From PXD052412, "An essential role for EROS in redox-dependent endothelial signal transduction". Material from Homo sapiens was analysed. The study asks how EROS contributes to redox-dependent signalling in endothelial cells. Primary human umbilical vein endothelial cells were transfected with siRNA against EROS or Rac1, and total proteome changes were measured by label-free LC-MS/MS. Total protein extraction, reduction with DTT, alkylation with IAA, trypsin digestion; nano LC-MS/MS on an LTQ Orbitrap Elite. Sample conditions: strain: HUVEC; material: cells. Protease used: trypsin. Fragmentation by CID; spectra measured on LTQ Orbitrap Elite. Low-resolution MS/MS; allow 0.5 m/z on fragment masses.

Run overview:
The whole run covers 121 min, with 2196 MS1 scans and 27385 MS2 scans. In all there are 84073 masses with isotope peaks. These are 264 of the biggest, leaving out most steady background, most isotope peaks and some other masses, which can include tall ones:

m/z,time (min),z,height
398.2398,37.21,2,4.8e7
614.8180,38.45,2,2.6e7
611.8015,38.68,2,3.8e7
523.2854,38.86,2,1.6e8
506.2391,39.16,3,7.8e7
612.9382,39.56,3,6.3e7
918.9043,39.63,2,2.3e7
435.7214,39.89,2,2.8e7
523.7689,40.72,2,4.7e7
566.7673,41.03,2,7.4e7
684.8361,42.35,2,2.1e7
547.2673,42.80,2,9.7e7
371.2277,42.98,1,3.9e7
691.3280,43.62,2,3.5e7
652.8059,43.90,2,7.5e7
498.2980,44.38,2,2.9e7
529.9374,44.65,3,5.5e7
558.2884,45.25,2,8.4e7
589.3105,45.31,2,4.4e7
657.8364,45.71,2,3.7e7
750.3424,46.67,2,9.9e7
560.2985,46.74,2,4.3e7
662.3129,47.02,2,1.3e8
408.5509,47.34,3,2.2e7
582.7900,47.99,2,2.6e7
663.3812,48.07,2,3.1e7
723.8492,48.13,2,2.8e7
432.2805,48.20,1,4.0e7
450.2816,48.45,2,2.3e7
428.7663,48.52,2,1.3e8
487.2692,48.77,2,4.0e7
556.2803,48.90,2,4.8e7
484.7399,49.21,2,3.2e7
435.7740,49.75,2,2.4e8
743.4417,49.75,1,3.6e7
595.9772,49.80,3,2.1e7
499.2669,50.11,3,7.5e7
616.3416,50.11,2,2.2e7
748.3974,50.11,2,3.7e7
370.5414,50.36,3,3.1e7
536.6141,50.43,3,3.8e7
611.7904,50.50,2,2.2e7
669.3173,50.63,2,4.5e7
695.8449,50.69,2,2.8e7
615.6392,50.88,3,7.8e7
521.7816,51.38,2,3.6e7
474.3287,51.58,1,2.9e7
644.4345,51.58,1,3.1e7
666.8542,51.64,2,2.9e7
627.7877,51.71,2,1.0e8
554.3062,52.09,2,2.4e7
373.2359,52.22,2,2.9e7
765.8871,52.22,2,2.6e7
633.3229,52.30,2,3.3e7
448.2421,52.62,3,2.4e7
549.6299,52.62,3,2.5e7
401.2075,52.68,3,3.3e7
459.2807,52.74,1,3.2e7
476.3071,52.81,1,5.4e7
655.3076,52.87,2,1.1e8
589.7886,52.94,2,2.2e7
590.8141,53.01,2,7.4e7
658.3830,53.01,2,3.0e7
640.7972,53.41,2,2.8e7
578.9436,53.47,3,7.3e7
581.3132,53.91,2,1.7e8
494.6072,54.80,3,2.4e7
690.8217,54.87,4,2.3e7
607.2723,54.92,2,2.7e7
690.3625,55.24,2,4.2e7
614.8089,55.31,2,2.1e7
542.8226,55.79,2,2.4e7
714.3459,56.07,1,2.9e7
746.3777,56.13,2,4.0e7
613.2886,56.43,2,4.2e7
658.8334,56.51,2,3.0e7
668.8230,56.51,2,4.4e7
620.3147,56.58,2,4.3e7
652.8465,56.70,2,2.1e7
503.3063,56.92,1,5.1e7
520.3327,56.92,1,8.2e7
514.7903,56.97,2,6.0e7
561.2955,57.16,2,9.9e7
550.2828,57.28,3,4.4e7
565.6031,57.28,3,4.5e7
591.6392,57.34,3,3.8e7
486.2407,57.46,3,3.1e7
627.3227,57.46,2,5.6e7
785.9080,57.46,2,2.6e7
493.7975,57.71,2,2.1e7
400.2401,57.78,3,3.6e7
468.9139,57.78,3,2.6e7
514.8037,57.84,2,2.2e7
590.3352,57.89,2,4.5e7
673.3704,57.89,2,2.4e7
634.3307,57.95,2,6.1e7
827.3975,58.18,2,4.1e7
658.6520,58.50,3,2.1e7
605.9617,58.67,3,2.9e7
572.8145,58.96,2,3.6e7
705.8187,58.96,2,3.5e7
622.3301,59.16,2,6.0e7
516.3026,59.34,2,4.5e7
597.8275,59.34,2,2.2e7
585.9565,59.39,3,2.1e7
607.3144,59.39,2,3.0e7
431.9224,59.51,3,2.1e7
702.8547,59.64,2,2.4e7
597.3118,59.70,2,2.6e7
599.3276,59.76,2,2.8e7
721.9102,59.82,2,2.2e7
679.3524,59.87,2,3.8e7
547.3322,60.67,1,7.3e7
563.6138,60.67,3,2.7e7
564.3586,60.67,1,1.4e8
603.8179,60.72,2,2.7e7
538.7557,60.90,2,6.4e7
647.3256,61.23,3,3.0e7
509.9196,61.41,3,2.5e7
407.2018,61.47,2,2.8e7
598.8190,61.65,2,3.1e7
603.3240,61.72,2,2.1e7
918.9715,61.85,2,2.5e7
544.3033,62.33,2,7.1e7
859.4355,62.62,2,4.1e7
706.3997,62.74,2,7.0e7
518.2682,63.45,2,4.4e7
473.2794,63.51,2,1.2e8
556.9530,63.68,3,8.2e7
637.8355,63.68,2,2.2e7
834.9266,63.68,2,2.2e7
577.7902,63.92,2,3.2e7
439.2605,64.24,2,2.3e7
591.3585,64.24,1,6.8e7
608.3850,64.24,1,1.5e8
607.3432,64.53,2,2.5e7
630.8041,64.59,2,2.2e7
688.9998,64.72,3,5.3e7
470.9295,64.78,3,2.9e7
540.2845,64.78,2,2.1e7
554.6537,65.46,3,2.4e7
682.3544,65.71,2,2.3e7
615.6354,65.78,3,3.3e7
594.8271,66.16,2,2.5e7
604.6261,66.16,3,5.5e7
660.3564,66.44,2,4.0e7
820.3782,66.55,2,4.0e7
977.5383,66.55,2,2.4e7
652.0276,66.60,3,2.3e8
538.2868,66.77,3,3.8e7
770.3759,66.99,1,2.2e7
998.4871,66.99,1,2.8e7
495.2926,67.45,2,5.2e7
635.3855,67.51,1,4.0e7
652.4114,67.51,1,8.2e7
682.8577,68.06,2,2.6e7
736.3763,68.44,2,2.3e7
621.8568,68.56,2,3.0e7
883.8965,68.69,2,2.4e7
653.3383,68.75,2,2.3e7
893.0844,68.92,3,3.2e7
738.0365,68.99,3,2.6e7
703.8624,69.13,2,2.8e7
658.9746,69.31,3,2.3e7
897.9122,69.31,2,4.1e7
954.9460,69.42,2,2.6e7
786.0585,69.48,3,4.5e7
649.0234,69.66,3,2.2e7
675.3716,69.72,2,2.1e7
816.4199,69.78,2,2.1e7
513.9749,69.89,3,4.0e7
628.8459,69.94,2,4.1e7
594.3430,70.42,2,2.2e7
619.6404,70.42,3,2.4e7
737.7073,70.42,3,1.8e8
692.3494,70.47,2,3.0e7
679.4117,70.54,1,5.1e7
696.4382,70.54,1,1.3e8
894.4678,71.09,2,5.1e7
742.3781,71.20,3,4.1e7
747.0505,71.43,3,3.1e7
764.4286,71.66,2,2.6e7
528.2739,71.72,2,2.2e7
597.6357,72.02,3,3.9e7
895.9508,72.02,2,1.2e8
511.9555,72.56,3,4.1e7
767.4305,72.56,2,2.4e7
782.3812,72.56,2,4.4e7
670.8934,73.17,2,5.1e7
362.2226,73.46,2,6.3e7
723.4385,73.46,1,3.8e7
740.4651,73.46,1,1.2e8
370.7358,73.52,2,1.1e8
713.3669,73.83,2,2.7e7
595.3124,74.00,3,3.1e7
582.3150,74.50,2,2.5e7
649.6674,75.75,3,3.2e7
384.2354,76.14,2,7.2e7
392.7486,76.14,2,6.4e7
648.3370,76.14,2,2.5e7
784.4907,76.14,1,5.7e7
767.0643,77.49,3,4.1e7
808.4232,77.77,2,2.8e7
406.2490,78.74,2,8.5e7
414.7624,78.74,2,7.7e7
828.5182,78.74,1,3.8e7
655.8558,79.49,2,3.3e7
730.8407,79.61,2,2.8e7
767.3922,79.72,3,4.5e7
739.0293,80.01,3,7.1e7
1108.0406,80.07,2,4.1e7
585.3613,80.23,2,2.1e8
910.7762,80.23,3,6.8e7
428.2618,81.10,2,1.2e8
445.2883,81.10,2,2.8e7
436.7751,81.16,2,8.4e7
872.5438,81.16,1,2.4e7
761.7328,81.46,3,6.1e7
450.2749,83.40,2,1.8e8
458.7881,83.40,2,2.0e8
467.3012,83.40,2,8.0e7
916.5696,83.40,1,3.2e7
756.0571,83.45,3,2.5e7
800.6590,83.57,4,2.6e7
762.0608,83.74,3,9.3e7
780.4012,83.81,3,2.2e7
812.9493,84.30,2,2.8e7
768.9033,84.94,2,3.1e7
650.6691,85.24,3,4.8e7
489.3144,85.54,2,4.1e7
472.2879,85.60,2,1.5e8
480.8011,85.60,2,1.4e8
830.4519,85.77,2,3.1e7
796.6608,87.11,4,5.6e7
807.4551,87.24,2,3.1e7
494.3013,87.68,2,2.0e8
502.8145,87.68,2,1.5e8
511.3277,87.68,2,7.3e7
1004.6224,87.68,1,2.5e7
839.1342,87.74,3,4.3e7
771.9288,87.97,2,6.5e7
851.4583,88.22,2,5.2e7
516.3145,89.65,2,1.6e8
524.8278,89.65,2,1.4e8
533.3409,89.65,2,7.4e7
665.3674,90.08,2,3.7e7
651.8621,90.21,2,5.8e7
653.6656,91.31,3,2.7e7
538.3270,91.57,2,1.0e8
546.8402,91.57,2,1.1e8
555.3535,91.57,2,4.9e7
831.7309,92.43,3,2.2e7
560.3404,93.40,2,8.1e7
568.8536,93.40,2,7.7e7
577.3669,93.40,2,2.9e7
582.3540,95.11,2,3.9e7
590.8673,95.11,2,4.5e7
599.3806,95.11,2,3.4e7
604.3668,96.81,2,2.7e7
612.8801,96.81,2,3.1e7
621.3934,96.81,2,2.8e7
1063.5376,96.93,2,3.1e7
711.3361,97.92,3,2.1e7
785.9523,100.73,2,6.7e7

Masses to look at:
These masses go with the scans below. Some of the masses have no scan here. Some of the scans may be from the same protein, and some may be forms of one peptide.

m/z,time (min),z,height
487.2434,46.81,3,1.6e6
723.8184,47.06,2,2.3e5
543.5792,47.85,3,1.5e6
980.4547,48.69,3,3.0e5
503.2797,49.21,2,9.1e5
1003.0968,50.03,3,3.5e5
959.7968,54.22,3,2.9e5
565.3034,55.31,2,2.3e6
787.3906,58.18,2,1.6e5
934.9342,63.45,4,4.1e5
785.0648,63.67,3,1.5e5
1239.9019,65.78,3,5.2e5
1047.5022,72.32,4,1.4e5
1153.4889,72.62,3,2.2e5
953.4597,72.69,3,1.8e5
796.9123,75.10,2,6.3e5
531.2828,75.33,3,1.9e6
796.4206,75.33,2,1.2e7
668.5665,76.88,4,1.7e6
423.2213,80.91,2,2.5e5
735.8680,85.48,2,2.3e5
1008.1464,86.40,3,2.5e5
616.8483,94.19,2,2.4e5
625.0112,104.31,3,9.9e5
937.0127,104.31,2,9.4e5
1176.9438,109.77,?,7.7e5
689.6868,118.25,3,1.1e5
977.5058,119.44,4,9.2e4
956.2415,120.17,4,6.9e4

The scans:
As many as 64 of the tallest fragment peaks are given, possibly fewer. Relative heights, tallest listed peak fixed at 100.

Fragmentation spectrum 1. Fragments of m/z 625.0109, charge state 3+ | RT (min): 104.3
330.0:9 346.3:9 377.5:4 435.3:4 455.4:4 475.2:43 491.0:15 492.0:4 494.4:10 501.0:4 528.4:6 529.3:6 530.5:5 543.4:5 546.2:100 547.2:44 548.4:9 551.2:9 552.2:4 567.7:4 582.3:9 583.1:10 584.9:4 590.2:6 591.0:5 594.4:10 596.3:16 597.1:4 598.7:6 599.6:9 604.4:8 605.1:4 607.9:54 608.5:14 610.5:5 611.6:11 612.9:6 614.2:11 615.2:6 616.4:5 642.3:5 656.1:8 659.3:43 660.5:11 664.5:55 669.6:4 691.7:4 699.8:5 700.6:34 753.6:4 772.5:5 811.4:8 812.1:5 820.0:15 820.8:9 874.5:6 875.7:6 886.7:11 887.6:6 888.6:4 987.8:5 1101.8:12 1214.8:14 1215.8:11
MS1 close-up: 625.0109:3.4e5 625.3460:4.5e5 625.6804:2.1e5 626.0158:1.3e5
Peak assignments: {"y(3) +NGR": 346.3, "y(4) +E": 475.2, "y(6) +LA": 659.3, "y(7) +L": 772.5, "y(8) +N": 886.7, "y(11)^2 +NLI": 614.2, "y(15)^2": 820.0, "b(8)": 874.5, "b(9)^2 +I": 494.4, "b(10) +N": 1101.8, "b(10)^2": 551.2, "b(11) +L": 1214.8, "b(11)^2": 607.9, "y(6)-NH3": 642.3, "y(5) or b(5)": 546.2, "y(12)^2 or b(12)^2": 664.5, "y(6) 13C": 660.5, "y(8) 13C": 887.6, "b(11) 13C": 1215.8}
Candidate: FSPLTTNLINLLAENGR
Estimated confidence: firm, 99%

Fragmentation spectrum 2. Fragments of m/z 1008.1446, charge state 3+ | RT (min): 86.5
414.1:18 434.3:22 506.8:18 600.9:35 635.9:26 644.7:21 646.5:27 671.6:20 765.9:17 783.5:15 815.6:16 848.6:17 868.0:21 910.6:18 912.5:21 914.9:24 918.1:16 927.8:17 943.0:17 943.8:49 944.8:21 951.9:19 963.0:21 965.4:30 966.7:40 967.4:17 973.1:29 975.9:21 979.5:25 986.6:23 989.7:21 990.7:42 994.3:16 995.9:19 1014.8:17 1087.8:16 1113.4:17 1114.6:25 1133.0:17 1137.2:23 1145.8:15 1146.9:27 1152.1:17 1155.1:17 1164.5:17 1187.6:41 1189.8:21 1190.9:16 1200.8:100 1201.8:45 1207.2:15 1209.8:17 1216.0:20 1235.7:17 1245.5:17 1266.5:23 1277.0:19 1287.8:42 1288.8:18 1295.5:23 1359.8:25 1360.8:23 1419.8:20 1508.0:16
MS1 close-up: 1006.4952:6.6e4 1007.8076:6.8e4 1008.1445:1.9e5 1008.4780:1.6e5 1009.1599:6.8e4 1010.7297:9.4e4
Peak assignments: {"y(4)": 434.3, "y(6) +LV": 646.5, "y(11)": 1200.8, "y(11)^2": 600.9, "y(12) +S": 1287.8, "y(17)^2": 918.1, "b(10)": 1187.6, "b(12) +TA": 1359.8, "b(22)^2": 1245.5, "y(20)-H2O^2": 1087.8, "y(11) 13C": 1201.8, "b(12) 13C": 1360.8}
Candidate: SLEQEDQEDITAFDLSPDNEVLVTASR at M+1
Estimated confidence: fair, 65%
Next best: SLEQEDQEDITAFDLSPDN(deam)EVLVTASR - speculative, 5%; something else - speculative, 30%

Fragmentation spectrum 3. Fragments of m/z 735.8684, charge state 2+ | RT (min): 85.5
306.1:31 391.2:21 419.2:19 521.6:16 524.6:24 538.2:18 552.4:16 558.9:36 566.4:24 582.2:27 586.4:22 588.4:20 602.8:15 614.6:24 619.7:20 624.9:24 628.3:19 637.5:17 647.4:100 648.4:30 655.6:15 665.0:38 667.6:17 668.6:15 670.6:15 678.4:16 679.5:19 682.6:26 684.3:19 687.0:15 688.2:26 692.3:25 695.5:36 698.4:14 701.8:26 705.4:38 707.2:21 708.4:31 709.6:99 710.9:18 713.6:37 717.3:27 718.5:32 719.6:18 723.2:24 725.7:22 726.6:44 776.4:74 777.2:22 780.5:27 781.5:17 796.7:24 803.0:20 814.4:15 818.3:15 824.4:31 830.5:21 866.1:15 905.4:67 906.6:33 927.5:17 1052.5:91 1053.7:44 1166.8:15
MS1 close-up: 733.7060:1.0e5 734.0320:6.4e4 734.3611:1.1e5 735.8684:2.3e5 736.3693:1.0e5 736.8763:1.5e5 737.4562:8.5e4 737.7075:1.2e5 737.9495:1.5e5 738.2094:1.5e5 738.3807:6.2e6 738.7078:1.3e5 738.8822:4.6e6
Peak assignments: {"y(5)": 647.4, "y(6) +E": 776.4, "y(7) +E": 905.4, "y(8) +F": 1052.5, "y(10)^2 +YI": 665.0, "b(3) +AAY": 306.1, "b(4) +I": 419.2, "b(5) +F": 566.4, "b(7) +EE": 824.4, "a(4)": 391.2, "a(5)": 538.2, "p-H2O^2": 726.6, "y(5) 13C": 648.4, "y(6) 13C": 777.2, "y(7) 13C": 906.6, "y(8) 13C": 1053.7}
Candidate: AAYIFEEPFDIR
Estimated confidence: firm, 99%

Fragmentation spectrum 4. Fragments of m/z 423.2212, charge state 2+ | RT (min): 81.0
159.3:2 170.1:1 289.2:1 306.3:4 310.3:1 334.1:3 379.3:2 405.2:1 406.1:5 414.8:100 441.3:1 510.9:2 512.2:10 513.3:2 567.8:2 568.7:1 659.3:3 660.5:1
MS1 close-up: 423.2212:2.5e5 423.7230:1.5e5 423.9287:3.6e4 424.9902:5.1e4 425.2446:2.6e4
Peak assignments: {"y(6)": 659.3, "y(6) 13C": 660.5}
Candidate: DADIVQGK
Estimated confidence: tentative, 50%
Next best: something else - tentative, 50%

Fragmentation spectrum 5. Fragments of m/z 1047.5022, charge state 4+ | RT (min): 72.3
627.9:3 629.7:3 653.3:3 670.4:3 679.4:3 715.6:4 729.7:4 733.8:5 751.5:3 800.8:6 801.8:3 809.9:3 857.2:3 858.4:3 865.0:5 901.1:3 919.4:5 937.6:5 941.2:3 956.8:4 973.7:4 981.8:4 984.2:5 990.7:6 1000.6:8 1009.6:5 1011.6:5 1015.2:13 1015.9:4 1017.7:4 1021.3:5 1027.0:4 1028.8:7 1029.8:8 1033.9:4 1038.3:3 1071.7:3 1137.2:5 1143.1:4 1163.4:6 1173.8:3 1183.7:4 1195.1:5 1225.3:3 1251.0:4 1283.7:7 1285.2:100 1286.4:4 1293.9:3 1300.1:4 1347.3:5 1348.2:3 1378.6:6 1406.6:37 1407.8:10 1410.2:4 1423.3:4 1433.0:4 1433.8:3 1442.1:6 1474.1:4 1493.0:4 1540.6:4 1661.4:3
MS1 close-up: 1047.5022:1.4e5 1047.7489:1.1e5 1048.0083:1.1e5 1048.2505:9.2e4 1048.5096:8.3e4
Peak assignments: {"y(18)^2": 1015.2, "y(26)^2": 1406.6}
Candidate: TEEQKTEVEETAGSVPAEELVEM(ox)DAEPQEAEPAKELVK at M+1
Estimated confidence: tentative, 50%
Next best: TEEQKTEVEETAGSVPAEELVEM(ox)DAEPQ(deam)EAEPAKELVK - speculative, 25%; something else - speculative, 25%

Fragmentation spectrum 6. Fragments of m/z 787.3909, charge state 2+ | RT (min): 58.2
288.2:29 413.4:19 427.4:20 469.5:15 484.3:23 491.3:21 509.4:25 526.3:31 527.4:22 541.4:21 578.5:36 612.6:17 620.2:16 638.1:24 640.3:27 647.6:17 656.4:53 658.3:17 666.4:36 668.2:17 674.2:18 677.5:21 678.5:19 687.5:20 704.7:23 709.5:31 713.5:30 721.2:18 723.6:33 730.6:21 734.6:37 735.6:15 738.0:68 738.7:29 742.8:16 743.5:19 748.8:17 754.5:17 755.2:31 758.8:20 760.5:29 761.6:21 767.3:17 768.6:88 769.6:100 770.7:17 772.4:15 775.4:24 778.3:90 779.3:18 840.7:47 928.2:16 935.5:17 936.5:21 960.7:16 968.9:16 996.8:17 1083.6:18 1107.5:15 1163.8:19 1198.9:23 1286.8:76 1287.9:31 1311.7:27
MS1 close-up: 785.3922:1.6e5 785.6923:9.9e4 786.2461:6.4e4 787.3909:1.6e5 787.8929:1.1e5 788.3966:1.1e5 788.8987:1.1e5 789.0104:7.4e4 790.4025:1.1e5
Peak assignments: {"y(6)": 578.5, "y(7) +V": 677.5, "y(8) +Y": 840.7, "y(11) +DDQ": 1198.9, "y(12) +L": 1311.7, "y(12)^2": 656.4, "b(6)": 734.6, "b(8) +YV": 996.8, "b(4) or y(5)": 491.3, "y(10) or b(9)": 1083.6, "p-H2O^2": 778.3, "b(6) 13C": 735.6}
Candidate: YVLDDQYVSSVGTK
Estimated confidence: firm, 99%

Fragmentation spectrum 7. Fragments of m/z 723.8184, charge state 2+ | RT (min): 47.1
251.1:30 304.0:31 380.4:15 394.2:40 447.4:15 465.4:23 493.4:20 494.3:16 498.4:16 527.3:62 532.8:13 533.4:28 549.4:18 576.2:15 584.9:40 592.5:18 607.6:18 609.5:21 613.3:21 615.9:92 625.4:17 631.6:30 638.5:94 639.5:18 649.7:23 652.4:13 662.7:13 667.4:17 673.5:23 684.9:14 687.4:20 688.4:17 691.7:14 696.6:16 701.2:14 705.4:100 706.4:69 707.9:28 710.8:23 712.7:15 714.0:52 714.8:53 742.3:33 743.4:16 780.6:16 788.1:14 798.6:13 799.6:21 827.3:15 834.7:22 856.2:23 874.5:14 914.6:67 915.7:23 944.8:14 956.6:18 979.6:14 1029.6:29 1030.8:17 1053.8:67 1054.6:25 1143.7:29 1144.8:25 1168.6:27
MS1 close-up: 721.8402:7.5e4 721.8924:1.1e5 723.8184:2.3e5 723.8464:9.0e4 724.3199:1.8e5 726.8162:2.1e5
Peak assignments: {"y(4)": 498.4, "y(5) +D": 613.3, "y(6) +E": 742.3, "y(8) +TI": 956.6, "y(9)^2 +P": 527.3, "y(10) +D": 1168.6, "y(10)^2": 584.9, "b(3) +DYD": 394.2, "b(6) +PTI": 705.4, "b(6)-H2O": 687.4, "a(2)": 251.1, "p-H2O^2": 714.8, "y(6) 13C": 743.4}
Candidate: DYDPTIEDSYTK
Estimated confidence: firm, 99%

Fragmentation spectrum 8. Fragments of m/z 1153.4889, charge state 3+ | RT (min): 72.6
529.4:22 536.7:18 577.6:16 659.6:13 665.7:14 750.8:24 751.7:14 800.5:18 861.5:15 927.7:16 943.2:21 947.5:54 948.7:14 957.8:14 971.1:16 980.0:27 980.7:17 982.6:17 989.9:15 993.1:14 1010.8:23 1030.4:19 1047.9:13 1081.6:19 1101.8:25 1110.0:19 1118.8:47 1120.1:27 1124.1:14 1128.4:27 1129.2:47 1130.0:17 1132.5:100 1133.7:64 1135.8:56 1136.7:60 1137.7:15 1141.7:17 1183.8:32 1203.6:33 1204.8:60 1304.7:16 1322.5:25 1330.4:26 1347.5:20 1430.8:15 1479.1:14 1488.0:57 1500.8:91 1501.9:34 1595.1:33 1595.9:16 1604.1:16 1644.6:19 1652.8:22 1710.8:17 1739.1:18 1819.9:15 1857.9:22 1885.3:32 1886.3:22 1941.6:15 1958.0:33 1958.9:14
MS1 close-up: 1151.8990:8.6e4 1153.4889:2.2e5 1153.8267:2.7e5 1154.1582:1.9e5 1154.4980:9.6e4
Peak assignments: {"y(7)": 800.5, "y(8) +F": 947.5, "y(10) +GQ": 1132.5, "y(11) +A": 1203.6, "y(14) +PTV": 1500.8, "y(14)^2": 750.8, "b(17)": 1958.0, "b(20)^2 +PTV": 1128.4, "a(9)": 1081.6, "y(8) 13C": 948.7, "y(10) 13C": 1133.7, "y(14) 13C": 1501.9, "b(17) 13C": 1958.9}
Candidate: TEDSIRDYEDGMEVDTTPTVAGQFEDADVDH at M+1
Estimated confidence: tentative, 40%
Next best: TEDSIR(cit)DYEDGMEVDTTPTVAGQFEDADVDH - speculative, 5%; something else - tentative, 55%

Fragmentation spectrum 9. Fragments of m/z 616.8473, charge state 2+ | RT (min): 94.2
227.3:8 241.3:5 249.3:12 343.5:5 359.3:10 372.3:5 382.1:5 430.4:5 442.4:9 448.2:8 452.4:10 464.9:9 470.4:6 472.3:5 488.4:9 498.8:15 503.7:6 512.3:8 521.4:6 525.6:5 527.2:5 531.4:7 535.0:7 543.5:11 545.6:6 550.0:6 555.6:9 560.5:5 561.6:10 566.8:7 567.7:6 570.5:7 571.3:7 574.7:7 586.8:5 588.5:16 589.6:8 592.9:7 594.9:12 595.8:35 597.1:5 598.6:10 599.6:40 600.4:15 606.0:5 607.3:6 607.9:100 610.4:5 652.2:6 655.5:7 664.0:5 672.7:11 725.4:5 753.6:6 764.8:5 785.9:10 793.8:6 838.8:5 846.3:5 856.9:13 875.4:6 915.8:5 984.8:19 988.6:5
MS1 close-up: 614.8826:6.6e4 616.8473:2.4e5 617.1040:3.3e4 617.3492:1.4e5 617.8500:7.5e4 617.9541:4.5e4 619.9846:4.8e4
Peak assignments: {"y(2) +TE": 249.3, "y(5) +LAQ": 561.6, "b(2) +IL": 227.3, "b(5) +LAN": 525.6, "b(6) +F": 672.7, "b(7) +L": 785.9, "b(8) +A": 856.9, "b(9) +Q": 984.8, "y(3)-H2O": 359.3, "y(4)-H2O": 430.4, "y(5)-H2O": 543.5, "b(6)-NH3": 655.5, "b(8)-H2O": 838.8, "p-H2O^2": 607.9}
Candidate: ILLANFLAQTE
Estimated confidence: firm, 98%

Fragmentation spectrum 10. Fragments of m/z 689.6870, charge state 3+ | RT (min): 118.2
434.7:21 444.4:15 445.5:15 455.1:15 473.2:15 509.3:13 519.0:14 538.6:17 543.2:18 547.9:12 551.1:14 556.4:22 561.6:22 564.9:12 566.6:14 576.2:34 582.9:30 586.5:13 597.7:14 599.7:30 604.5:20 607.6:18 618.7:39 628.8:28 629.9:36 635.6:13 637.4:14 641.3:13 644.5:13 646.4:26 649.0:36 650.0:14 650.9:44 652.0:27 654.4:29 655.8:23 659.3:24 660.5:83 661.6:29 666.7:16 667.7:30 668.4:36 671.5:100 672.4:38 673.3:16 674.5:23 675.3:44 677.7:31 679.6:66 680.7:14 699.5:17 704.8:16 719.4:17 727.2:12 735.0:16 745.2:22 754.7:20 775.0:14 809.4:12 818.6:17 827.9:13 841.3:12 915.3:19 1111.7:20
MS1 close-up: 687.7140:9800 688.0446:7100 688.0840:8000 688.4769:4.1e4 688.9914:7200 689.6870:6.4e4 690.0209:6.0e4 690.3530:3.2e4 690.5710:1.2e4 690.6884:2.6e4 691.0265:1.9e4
Peak assignments: {"y(7)": 809.4, "b(12)": 1111.7, "b(12)^2": 556.4, "b(13)^2 +F": 629.9}
Candidate: ALDLPSSGEGLAFFTFPNIA
Estimated confidence: tentative, 45%
Next best: something else - tentative, 55%

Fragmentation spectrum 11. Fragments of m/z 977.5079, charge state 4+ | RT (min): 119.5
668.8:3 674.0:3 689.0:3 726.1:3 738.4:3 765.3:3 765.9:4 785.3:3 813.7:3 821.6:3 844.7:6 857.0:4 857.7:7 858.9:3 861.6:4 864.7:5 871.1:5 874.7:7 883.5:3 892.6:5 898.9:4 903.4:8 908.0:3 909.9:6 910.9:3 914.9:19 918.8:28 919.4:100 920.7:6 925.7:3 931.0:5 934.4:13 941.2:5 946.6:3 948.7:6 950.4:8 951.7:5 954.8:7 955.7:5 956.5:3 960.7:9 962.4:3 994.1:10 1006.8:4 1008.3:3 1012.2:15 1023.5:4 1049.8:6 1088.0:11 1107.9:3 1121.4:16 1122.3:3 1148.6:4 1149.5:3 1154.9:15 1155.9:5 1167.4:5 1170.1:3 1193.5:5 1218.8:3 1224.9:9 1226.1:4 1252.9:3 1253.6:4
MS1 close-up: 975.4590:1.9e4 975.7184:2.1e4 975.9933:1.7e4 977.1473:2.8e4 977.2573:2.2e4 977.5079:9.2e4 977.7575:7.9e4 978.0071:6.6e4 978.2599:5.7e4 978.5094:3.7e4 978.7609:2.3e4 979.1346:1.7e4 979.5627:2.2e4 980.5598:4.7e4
Peak assignments: none
Candidate: not identified

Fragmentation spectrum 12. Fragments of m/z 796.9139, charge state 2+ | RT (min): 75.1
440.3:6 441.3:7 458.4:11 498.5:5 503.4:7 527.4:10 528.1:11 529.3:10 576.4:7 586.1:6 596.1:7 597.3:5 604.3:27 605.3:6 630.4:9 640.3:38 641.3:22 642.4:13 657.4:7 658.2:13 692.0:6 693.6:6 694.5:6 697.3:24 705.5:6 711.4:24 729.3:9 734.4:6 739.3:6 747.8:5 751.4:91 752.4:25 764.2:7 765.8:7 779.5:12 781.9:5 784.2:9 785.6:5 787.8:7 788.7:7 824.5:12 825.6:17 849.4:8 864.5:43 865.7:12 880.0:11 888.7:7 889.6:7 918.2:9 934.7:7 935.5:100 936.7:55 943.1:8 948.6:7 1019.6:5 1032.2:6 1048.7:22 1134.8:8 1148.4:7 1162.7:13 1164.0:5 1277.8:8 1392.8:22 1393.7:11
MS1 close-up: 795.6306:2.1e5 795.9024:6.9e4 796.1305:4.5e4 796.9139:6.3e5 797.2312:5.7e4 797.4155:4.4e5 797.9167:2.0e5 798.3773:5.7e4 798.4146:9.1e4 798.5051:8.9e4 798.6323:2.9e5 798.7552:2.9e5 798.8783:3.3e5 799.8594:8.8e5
Peak assignments: {"y(4)": 503.4, "y(5) +T": 604.3, "y(6) +F": 751.4, "y(7) +I": 864.5, "y(8) +A": 935.5, "y(9) +I": 1048.7, "y(10) +N": 1162.7, "y(11) +D": 1277.8, "y(12) +N(deam)": 1392.8, "b(6)": 658.2, "b(7) +A": 729.3, "y(6)-NH3": 734.4, "b(5)-H2O": 527.4, "b(6)-H2O": 640.3, "b(7)-H2O": 711.4, "b(8)-H2O": 824.5, "a(6) or y(11)-H2O^2": 630.4, "y(5) 13C": 605.3, "y(6) 13C": 752.4, "y(7) 13C": 865.7, "y(8) 13C": 936.7, "y(12) 13C": 1393.7}
Candidate: SIN(deam)DNIAIFTEVQK
Estimated confidence: firm, 98%

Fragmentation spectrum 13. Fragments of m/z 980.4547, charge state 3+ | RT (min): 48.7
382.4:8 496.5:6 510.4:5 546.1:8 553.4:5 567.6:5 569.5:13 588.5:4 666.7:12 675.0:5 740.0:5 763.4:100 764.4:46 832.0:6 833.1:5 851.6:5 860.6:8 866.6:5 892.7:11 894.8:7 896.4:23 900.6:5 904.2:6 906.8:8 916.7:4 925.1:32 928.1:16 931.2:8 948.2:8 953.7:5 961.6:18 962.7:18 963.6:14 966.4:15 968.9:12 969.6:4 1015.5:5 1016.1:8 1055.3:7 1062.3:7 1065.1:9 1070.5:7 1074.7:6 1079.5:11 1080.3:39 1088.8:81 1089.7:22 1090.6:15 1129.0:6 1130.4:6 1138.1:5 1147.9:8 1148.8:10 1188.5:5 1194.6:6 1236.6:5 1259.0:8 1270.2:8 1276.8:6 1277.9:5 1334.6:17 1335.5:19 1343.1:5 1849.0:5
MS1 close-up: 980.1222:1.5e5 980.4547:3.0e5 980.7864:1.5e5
Peak assignments: {"y(5)": 569.5, "y(6) +P": 666.7, "y(7) +P": 763.4, "y(7)^2": 382.4, "y(8) +E": 892.7, "y(10)^2 +PT": 546.1, "y(11) +G": 1147.9, "y(12) +E": 1276.8, "y(27)^2": 1343.1, "b(6)": 496.5, "b(7) +G": 553.4, "b(10) +PPI": 860.6, "b(17)^2": 832.0, "b(18)^2 +E": 896.4, "b(19) +G": 1849.0, "b(19)^2": 925.1, "b(22)^2 +PTE": 1088.8, "b(22)-H2O^2": 1079.5, "b(27)^2 or y(27)-H2O^2": 1334.6, "y(7) 13C": 764.4, "y(12) 13C": 1277.9}
Candidate: RPGGAGGPPIQDEDEGEEGPTEPPPAEPR at M+1
Estimated confidence: good, 90%

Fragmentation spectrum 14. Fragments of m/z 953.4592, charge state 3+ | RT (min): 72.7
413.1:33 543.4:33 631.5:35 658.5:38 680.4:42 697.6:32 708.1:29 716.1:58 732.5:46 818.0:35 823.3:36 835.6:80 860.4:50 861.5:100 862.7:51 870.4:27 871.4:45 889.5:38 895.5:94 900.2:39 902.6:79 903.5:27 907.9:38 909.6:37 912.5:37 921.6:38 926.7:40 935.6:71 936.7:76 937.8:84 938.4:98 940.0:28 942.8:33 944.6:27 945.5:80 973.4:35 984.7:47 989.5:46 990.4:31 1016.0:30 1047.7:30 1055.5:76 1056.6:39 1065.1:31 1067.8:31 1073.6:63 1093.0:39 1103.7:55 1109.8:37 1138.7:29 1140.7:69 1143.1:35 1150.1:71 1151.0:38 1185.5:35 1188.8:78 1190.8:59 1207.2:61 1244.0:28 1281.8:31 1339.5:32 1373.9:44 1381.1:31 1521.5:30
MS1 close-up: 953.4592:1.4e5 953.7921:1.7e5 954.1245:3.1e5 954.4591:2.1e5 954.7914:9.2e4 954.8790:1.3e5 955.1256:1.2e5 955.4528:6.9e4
Peak assignments: {"y(7)": 732.5, "y(8) +E": 861.5, "y(9) +Q": 989.5, "y(16)^2": 902.6, "y(19)^2 +GVA": 1016.0, "b(10)": 984.7, "b(11) +A": 1055.5, "b(16)^2": 835.6, "b(18)^2 +SL": 935.6, "b(21)^2 +QEG": 1093.0, "b(22)^2 +D": 1150.1, "y(9) 13C": 990.4, "b(11) 13C": 1056.6}
Candidate: NGQLSTINGVAEQDELSLQEGDLN(deam)GQK
Estimated confidence: fair, 80%
Next best: NGQLSTINGVAEQDELSLQEGDLNGQ(deam)K - speculative, 5%; something else - speculative, 15%

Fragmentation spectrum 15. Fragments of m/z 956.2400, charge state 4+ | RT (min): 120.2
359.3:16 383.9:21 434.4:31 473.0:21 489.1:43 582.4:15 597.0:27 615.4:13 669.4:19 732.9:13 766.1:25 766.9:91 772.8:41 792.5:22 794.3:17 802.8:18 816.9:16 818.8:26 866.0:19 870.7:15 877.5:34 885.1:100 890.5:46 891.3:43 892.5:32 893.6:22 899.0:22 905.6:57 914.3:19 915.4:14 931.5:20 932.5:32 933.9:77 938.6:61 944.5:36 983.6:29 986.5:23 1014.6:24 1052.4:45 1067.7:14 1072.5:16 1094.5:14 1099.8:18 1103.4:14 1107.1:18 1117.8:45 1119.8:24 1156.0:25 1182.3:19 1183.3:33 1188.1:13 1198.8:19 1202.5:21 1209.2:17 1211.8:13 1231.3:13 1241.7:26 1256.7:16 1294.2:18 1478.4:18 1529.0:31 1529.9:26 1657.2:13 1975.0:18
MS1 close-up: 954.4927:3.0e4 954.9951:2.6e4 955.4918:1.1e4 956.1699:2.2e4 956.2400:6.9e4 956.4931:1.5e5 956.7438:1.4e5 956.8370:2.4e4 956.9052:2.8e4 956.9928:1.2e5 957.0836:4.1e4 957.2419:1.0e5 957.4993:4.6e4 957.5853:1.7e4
Peak assignments: {"y(3) +PSR": 359.3, "y(6) +PVN": 669.4, "y(7)^2 +P": 383.9, "b(9)": 1014.6, "b(11) +EI": 1256.7, "b(14)^2 +LVD": 792.5, "b(20)^2": 1099.8, "b(23)^2 +GNL": 1241.7, "b(28)^2": 1529.0, "a(9)": 986.5, "y(8)^2 or b(8)^2": 434.4, "y(27)^2 or b(27)^2": 1478.4}
Candidate: LILNPDNSFEILVDQSVVNSGNLLNDMTPPVNPSR
Estimated confidence: good, 90%

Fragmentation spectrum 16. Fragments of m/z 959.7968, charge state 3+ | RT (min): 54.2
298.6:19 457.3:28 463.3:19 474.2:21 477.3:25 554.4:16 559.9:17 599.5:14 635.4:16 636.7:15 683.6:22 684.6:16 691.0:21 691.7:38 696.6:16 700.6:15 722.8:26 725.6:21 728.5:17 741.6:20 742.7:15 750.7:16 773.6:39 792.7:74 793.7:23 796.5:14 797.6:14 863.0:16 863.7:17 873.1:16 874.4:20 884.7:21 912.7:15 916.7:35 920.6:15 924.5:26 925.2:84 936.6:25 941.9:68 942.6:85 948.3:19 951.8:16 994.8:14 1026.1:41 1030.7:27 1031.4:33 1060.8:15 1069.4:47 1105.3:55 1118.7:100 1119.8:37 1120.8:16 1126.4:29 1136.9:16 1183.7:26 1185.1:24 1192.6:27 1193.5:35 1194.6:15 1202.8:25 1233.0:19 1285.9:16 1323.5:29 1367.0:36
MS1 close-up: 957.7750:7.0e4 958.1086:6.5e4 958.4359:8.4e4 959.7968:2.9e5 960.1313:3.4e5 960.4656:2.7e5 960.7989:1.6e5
Peak assignments: {"y(4)": 477.3, "y(6) +TL": 691.7, "y(7) +T": 792.7, "y(8) +A": 863.7, "y(11) +PAS": 1118.7, "y(12) +N": 1233.0, "y(22)^2": 1069.4, "y(25)^2 +PVA": 1202.8, "b(5)": 474.2, "b(8) +PVA": 741.6, "b(11) +STT": 1030.7, "b(14) +PSA": 1285.9, "b(16)^2 +SA": 722.8, "b(5)-NH3": 457.3, "b(6)-NH3": 554.4, "y(7) 13C": 793.7, "y(11) 13C": 1119.8}
Candidate: NANSSPVASTTPSASATTNPASATTLDQSK
Estimated confidence: good, 90%

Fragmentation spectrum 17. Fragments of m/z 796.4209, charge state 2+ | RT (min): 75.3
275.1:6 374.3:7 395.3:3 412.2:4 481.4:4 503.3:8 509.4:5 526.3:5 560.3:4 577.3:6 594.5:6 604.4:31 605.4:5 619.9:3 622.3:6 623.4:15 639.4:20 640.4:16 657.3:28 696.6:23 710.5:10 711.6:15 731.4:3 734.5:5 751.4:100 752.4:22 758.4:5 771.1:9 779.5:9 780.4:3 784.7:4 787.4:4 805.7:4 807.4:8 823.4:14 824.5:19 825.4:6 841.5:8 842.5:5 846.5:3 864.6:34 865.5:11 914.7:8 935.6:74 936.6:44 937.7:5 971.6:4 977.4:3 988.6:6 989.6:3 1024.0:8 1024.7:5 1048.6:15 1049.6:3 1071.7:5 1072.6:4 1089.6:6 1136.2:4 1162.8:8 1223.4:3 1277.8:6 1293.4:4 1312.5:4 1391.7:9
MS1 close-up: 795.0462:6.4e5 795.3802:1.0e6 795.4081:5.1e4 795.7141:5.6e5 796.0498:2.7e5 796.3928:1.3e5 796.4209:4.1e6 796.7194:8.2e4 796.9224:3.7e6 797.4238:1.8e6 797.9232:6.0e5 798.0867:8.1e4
Relative to scan 12, the neutral mass is about 0.99 Da lighter. The peaks in common include that scan's y(4), y(5), y(6), y(7), y(8), y(9), y(10) and y(11).
Peak assignments: {"y(2) +QK": 275.1, "y(3) +V": 374.3, "y(4) +E": 503.3, "y(5) +T": 604.4, "y(6) +F": 751.4, "y(7) +I": 864.6, "y(8) +A": 935.6, "y(9) +I": 1048.6, "y(10) +N": 1162.8, "y(11) +D": 1277.8, "y(12) +N": 1391.7, "y(12)^2": 696.6, "b(6)": 657.3, "b(8) +AI": 841.5, "b(9) +F": 988.6, "b(10) +T": 1089.6, "y(6)-NH3": 734.5, "y(7)-H2O": 846.5, "b(4)-H2O": 412.2, "b(5)-H2O": 526.3, "b(6)-H2O": 639.4, "b(7)-H2O": 710.5, "b(8)-H2O": 823.4, "b(8)-NH3": 824.5, "b(9)-NH3": 971.6, "b(10)-H2O": 1071.7, "p-H2O^2": 787.4, "y(5) 13C": 605.4, "y(6) 13C": 752.4, "b(8)-NH3 13C": 825.4, "b(8) 13C": 842.5, "y(7) 13C": 865.5, "y(8) 13C": 936.6, "b(9) 13C": 989.6, "y(9) 13C": 1049.6}
Candidate: SINDNIAIFTEVQK
Estimated confidence: firm, 99%

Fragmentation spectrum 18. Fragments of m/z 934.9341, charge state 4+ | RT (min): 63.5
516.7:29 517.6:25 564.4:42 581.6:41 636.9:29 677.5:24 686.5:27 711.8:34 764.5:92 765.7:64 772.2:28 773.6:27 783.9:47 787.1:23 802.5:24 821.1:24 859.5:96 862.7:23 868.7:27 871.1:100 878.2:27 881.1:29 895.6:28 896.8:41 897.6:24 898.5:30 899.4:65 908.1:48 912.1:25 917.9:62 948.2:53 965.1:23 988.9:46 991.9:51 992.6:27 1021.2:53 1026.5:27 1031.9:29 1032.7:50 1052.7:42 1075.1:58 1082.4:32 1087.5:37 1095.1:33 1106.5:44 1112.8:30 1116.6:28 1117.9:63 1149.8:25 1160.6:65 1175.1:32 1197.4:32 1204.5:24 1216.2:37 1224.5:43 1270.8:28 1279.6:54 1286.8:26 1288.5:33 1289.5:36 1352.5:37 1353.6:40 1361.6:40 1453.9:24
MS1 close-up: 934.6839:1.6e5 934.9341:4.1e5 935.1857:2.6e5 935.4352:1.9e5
Peak assignments: {"y(6)": 564.4, "y(7) +I": 677.5, "y(8) +S": 764.5, "y(9) +M": 895.6, "y(10) +H": 1032.7, "y(12) +QE": 1289.5, "y(19)^3": 711.8, "y(24)^3": 908.1, "y(27)^3 +EEL": 1031.9, "y(29)^3 +EE": 1117.9, "y(30)^3 +K": 1160.6, "b(14)^2": 881.1, "b(20)^2": 1224.5, "b(21)^2 +Q": 1288.5, "b(27)^3": 1087.5, "b(28)^3 +G": 1106.5, "b(6) or b(19)^3": 773.6, "y(18)^2 or y(26)^3": 988.9}
Candidate: KEKEEEELFPESERPEMLSEQEHMSISGSSAR at M+1
Estimated confidence: tentative, 40%
Next best: KEKEEEELFPESERPEMLSEQ(deam)EHMSISGSSAR - speculative, 20%; KEKEEEELFPESER(cit)PEMLSEQEHMSISGSSAR - speculative, 15%; something else - speculative, 25%

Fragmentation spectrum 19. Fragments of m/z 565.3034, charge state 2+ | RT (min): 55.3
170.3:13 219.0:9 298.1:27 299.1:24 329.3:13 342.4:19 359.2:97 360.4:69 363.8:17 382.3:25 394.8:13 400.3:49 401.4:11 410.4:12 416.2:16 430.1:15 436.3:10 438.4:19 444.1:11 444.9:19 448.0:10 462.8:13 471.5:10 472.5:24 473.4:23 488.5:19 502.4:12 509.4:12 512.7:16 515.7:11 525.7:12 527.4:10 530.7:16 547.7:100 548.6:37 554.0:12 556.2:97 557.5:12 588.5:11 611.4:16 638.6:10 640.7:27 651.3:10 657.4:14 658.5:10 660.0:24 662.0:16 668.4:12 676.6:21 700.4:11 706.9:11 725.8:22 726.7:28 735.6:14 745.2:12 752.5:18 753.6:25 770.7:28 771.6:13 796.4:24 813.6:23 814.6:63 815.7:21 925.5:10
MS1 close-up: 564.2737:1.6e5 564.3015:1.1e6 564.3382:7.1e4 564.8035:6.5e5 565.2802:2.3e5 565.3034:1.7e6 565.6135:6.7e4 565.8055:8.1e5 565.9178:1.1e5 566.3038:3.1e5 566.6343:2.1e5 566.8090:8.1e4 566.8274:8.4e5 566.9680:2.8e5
Peak assignments: {"y(6)": 657.4, "y(10)^2": 472.5, "b(5)": 416.2, "b(9)": 770.7, "y(3)-H2O": 342.4, "b(9)-H2O": 752.5, "b(9) 13C": 771.6}
Candidate: GEAGTGTPVKGR
Estimated confidence: fair, 70%
Next best: something else - speculative, 30%

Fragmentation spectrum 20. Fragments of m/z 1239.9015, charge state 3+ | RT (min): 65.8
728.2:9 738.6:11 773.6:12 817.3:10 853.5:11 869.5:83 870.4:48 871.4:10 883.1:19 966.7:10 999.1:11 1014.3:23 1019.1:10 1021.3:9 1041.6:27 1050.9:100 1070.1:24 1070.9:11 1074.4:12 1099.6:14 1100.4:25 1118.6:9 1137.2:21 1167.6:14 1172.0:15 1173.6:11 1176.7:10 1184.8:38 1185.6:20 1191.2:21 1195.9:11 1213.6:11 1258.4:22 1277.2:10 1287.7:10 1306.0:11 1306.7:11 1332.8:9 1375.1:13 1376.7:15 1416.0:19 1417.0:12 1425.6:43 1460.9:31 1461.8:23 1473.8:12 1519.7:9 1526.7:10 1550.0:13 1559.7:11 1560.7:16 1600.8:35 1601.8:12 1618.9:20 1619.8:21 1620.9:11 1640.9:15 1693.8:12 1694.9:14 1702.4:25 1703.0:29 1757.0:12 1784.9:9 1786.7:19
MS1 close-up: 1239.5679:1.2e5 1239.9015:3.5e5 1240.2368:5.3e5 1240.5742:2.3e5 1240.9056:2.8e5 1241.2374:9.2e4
Peak assignments: {"y(7)": 773.6, "y(14)": 1560.7, "y(17)^2 +EEL": 966.7, "y(19)^2 +PA": 1050.9, "y(20)^2 +V": 1100.4, "y(22)^2 +GS": 1172.0, "b(9)": 1074.4, "b(14)": 1519.7, "b(15) +V": 1618.9, "b(31)^2": 1702.4, "y(8)-NH3": 853.5, "y(11)-H2O": 1167.6, "y(16)-H2O": 1784.9, "b(11)-NH3": 1287.7, "b(15)-H2O": 1600.8, "b(22)-H2O^2": 1184.8, "y(24)^2 or b(23)-H2O^2": 1258.4, "b(33)^2 or b(17)": 1786.7, "b(15)-H2O 13C": 1601.8, "b(15) 13C": 1619.8}
Candidate: TEEQKTEVEETAGSVPAEELVEM(ox)DAEPQ(deam)EAEPAK
Estimated confidence: fair, 75%
Next best: something else - speculative, 25%

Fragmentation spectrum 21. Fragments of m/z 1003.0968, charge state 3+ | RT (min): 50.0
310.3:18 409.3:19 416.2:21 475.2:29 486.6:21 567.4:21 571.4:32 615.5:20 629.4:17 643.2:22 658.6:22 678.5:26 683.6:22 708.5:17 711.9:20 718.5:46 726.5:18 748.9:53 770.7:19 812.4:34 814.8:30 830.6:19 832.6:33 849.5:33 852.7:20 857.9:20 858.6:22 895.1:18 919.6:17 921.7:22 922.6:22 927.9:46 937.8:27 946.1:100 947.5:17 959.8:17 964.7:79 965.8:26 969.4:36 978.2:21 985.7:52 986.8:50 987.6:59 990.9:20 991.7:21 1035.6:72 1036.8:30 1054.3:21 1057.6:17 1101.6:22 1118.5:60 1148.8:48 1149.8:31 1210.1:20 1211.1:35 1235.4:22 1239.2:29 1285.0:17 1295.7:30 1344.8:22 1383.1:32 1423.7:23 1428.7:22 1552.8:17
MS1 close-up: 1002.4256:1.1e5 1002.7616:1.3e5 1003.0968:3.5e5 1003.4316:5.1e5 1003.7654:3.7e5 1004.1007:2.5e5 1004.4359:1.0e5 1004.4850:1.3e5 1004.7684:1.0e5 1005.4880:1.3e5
Peak assignments: {"y(5)": 475.2, "y(9)": 849.5, "y(10) +D": 964.7, "y(11) +A": 1035.6, "y(12) +L": 1148.8, "y(17)^2": 832.6, "b(10)": 1118.5, "b(12) +PE": 1344.8, "b(16)^2": 895.1, "b(25)^2": 1295.7, "y(7)-H2O": 615.5, "y(10)-NH3": 947.5, "b(17)-H2O^2": 921.7, "b(18)-H2O^2": 978.2, "y(10) 13C": 965.8, "y(11) 13C": 1036.8, "y(12) 13C": 1149.8}
Candidate: EDEKGDDVDDPENQN(deam)SALADTDASGGLTK
Estimated confidence: speculative, 35%
Next best: EDEKGDDVDDPEN(deam)QNSALADTDASGGLTK - speculative, 35%; EDEKGDDVDDPENQ(deam)NSALADTDASGGLTK - speculative, 20%; something else - speculative, 10%

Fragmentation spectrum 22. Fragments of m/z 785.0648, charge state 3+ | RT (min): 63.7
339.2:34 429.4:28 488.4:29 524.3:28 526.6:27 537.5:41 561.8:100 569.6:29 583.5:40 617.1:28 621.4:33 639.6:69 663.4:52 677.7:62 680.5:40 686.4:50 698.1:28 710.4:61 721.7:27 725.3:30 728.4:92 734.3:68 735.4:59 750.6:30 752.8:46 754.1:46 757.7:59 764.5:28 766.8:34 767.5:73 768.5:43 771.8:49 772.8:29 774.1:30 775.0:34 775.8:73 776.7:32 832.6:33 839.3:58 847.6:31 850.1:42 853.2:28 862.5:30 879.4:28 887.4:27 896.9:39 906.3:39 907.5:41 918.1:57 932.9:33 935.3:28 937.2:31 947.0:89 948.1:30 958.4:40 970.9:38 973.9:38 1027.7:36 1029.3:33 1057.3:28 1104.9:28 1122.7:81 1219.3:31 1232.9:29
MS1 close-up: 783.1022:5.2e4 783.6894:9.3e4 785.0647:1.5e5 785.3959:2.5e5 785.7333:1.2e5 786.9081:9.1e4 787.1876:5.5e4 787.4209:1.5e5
Peak assignments: {"y(5)": 537.5, "y(12)": 1122.7, "y(12)^2": 561.8, "y(17)^2": 839.3, "b(9)": 862.5, "b(10)^2 +L": 488.4}
Candidate: (pyro)-QPGPVTNGQLQQPTTGAASGGYIK
Estimated confidence: good, 90%

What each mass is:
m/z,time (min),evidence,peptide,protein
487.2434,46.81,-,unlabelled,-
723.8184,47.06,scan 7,DYDPTIEDSYTK,RRAS (or a close relative)
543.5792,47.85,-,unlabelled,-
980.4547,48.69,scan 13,RPGGAGGPPIQDEDEGEEGPTEPPPAEPR at M+1,PPP1R12C
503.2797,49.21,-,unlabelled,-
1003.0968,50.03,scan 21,EDEKGDDVDDPENQN(deam)SALADTDASGGLTK (site uncertain),AKAP12
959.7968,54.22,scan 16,NANSSPVASTTPSASATTNPASATTLDQSK,ANPEP
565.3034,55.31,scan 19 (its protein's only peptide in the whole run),GEAGTGTPVKGR (uncertain),"OPLAH, if the peptide is right (rests on one peptide)"
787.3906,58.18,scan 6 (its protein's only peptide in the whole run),YVLDDQYVSSVGTK,BMX (rests on one peptide)
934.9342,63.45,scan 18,KEKEEEELFPESERPEMLSEQEHMSISGSSAR at M+1 (only a guess),"PUF60, if the peptide is right"
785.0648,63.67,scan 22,(pyro)-QPGPVTNGQLQQPTTGAASGGYIK,SNAP23
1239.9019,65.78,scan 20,TEEQKTEVEETAGSVPAEELVEM(ox)DAEPQ(deam)EAEPAK (uncertain),"AKAP12, if the peptide is right"
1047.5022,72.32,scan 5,TEEQKTEVEETAGSVPAEELVEM(ox)DAEPQEAEPAKELVK at M+1 (uncertain),"AKAP12, if the peptide is right"
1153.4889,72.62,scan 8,TEDSIRDYEDGMEVDTTPTVAGQFEDADVDH at M+1 (only a guess),"CLNS1A, if the peptide is right"
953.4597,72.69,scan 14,NGQLSTINGVAEQDELSLQEGDLN(deam)GQK (site uncertain),AKAP12
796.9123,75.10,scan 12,SIN(deam)DNIAIFTEVQK,CKAP4
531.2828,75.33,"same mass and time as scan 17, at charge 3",SINDNIAIFTEVQK,CKAP4
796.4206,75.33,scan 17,SINDNIAIFTEVQK,CKAP4
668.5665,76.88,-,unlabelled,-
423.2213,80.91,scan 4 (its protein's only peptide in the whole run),DADIVQGK (only a guess),"ERICH3, if the peptide is right (rests on one peptide)"
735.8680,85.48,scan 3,AAYIFEEPFDIR,PFKP
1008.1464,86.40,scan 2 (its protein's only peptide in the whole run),SLEQEDQEDITAFDLSPDNEVLVTASR at M+1 (uncertain),"TBL3, if the peptide is right (rests on one peptide)"
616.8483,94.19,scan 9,ILLANFLAQTE,GPI
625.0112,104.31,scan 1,FSPLTTNLINLLAENGR,ATP5PO
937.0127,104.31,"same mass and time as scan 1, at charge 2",FSPLTTNLINLLAENGR,ATP5PO
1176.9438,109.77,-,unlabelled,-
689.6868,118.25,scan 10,ALDLPSSGEGLAFFTFPNIA (only a guess),"HMOX1, if the peptide is right"
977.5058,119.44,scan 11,unlabelled,-
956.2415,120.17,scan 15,LILNPDNSFEILVDQSVVNSGNLLNDMTPPVNPSR,CANX

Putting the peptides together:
- Scans 14 and 21: 2 peptides of A-kinase anchor protein 12 (AKAP12, Q02952). These scans cover residues 59-85 and 1697-1725 of its 1782 residues. Scans 5 and 20 may belong here too.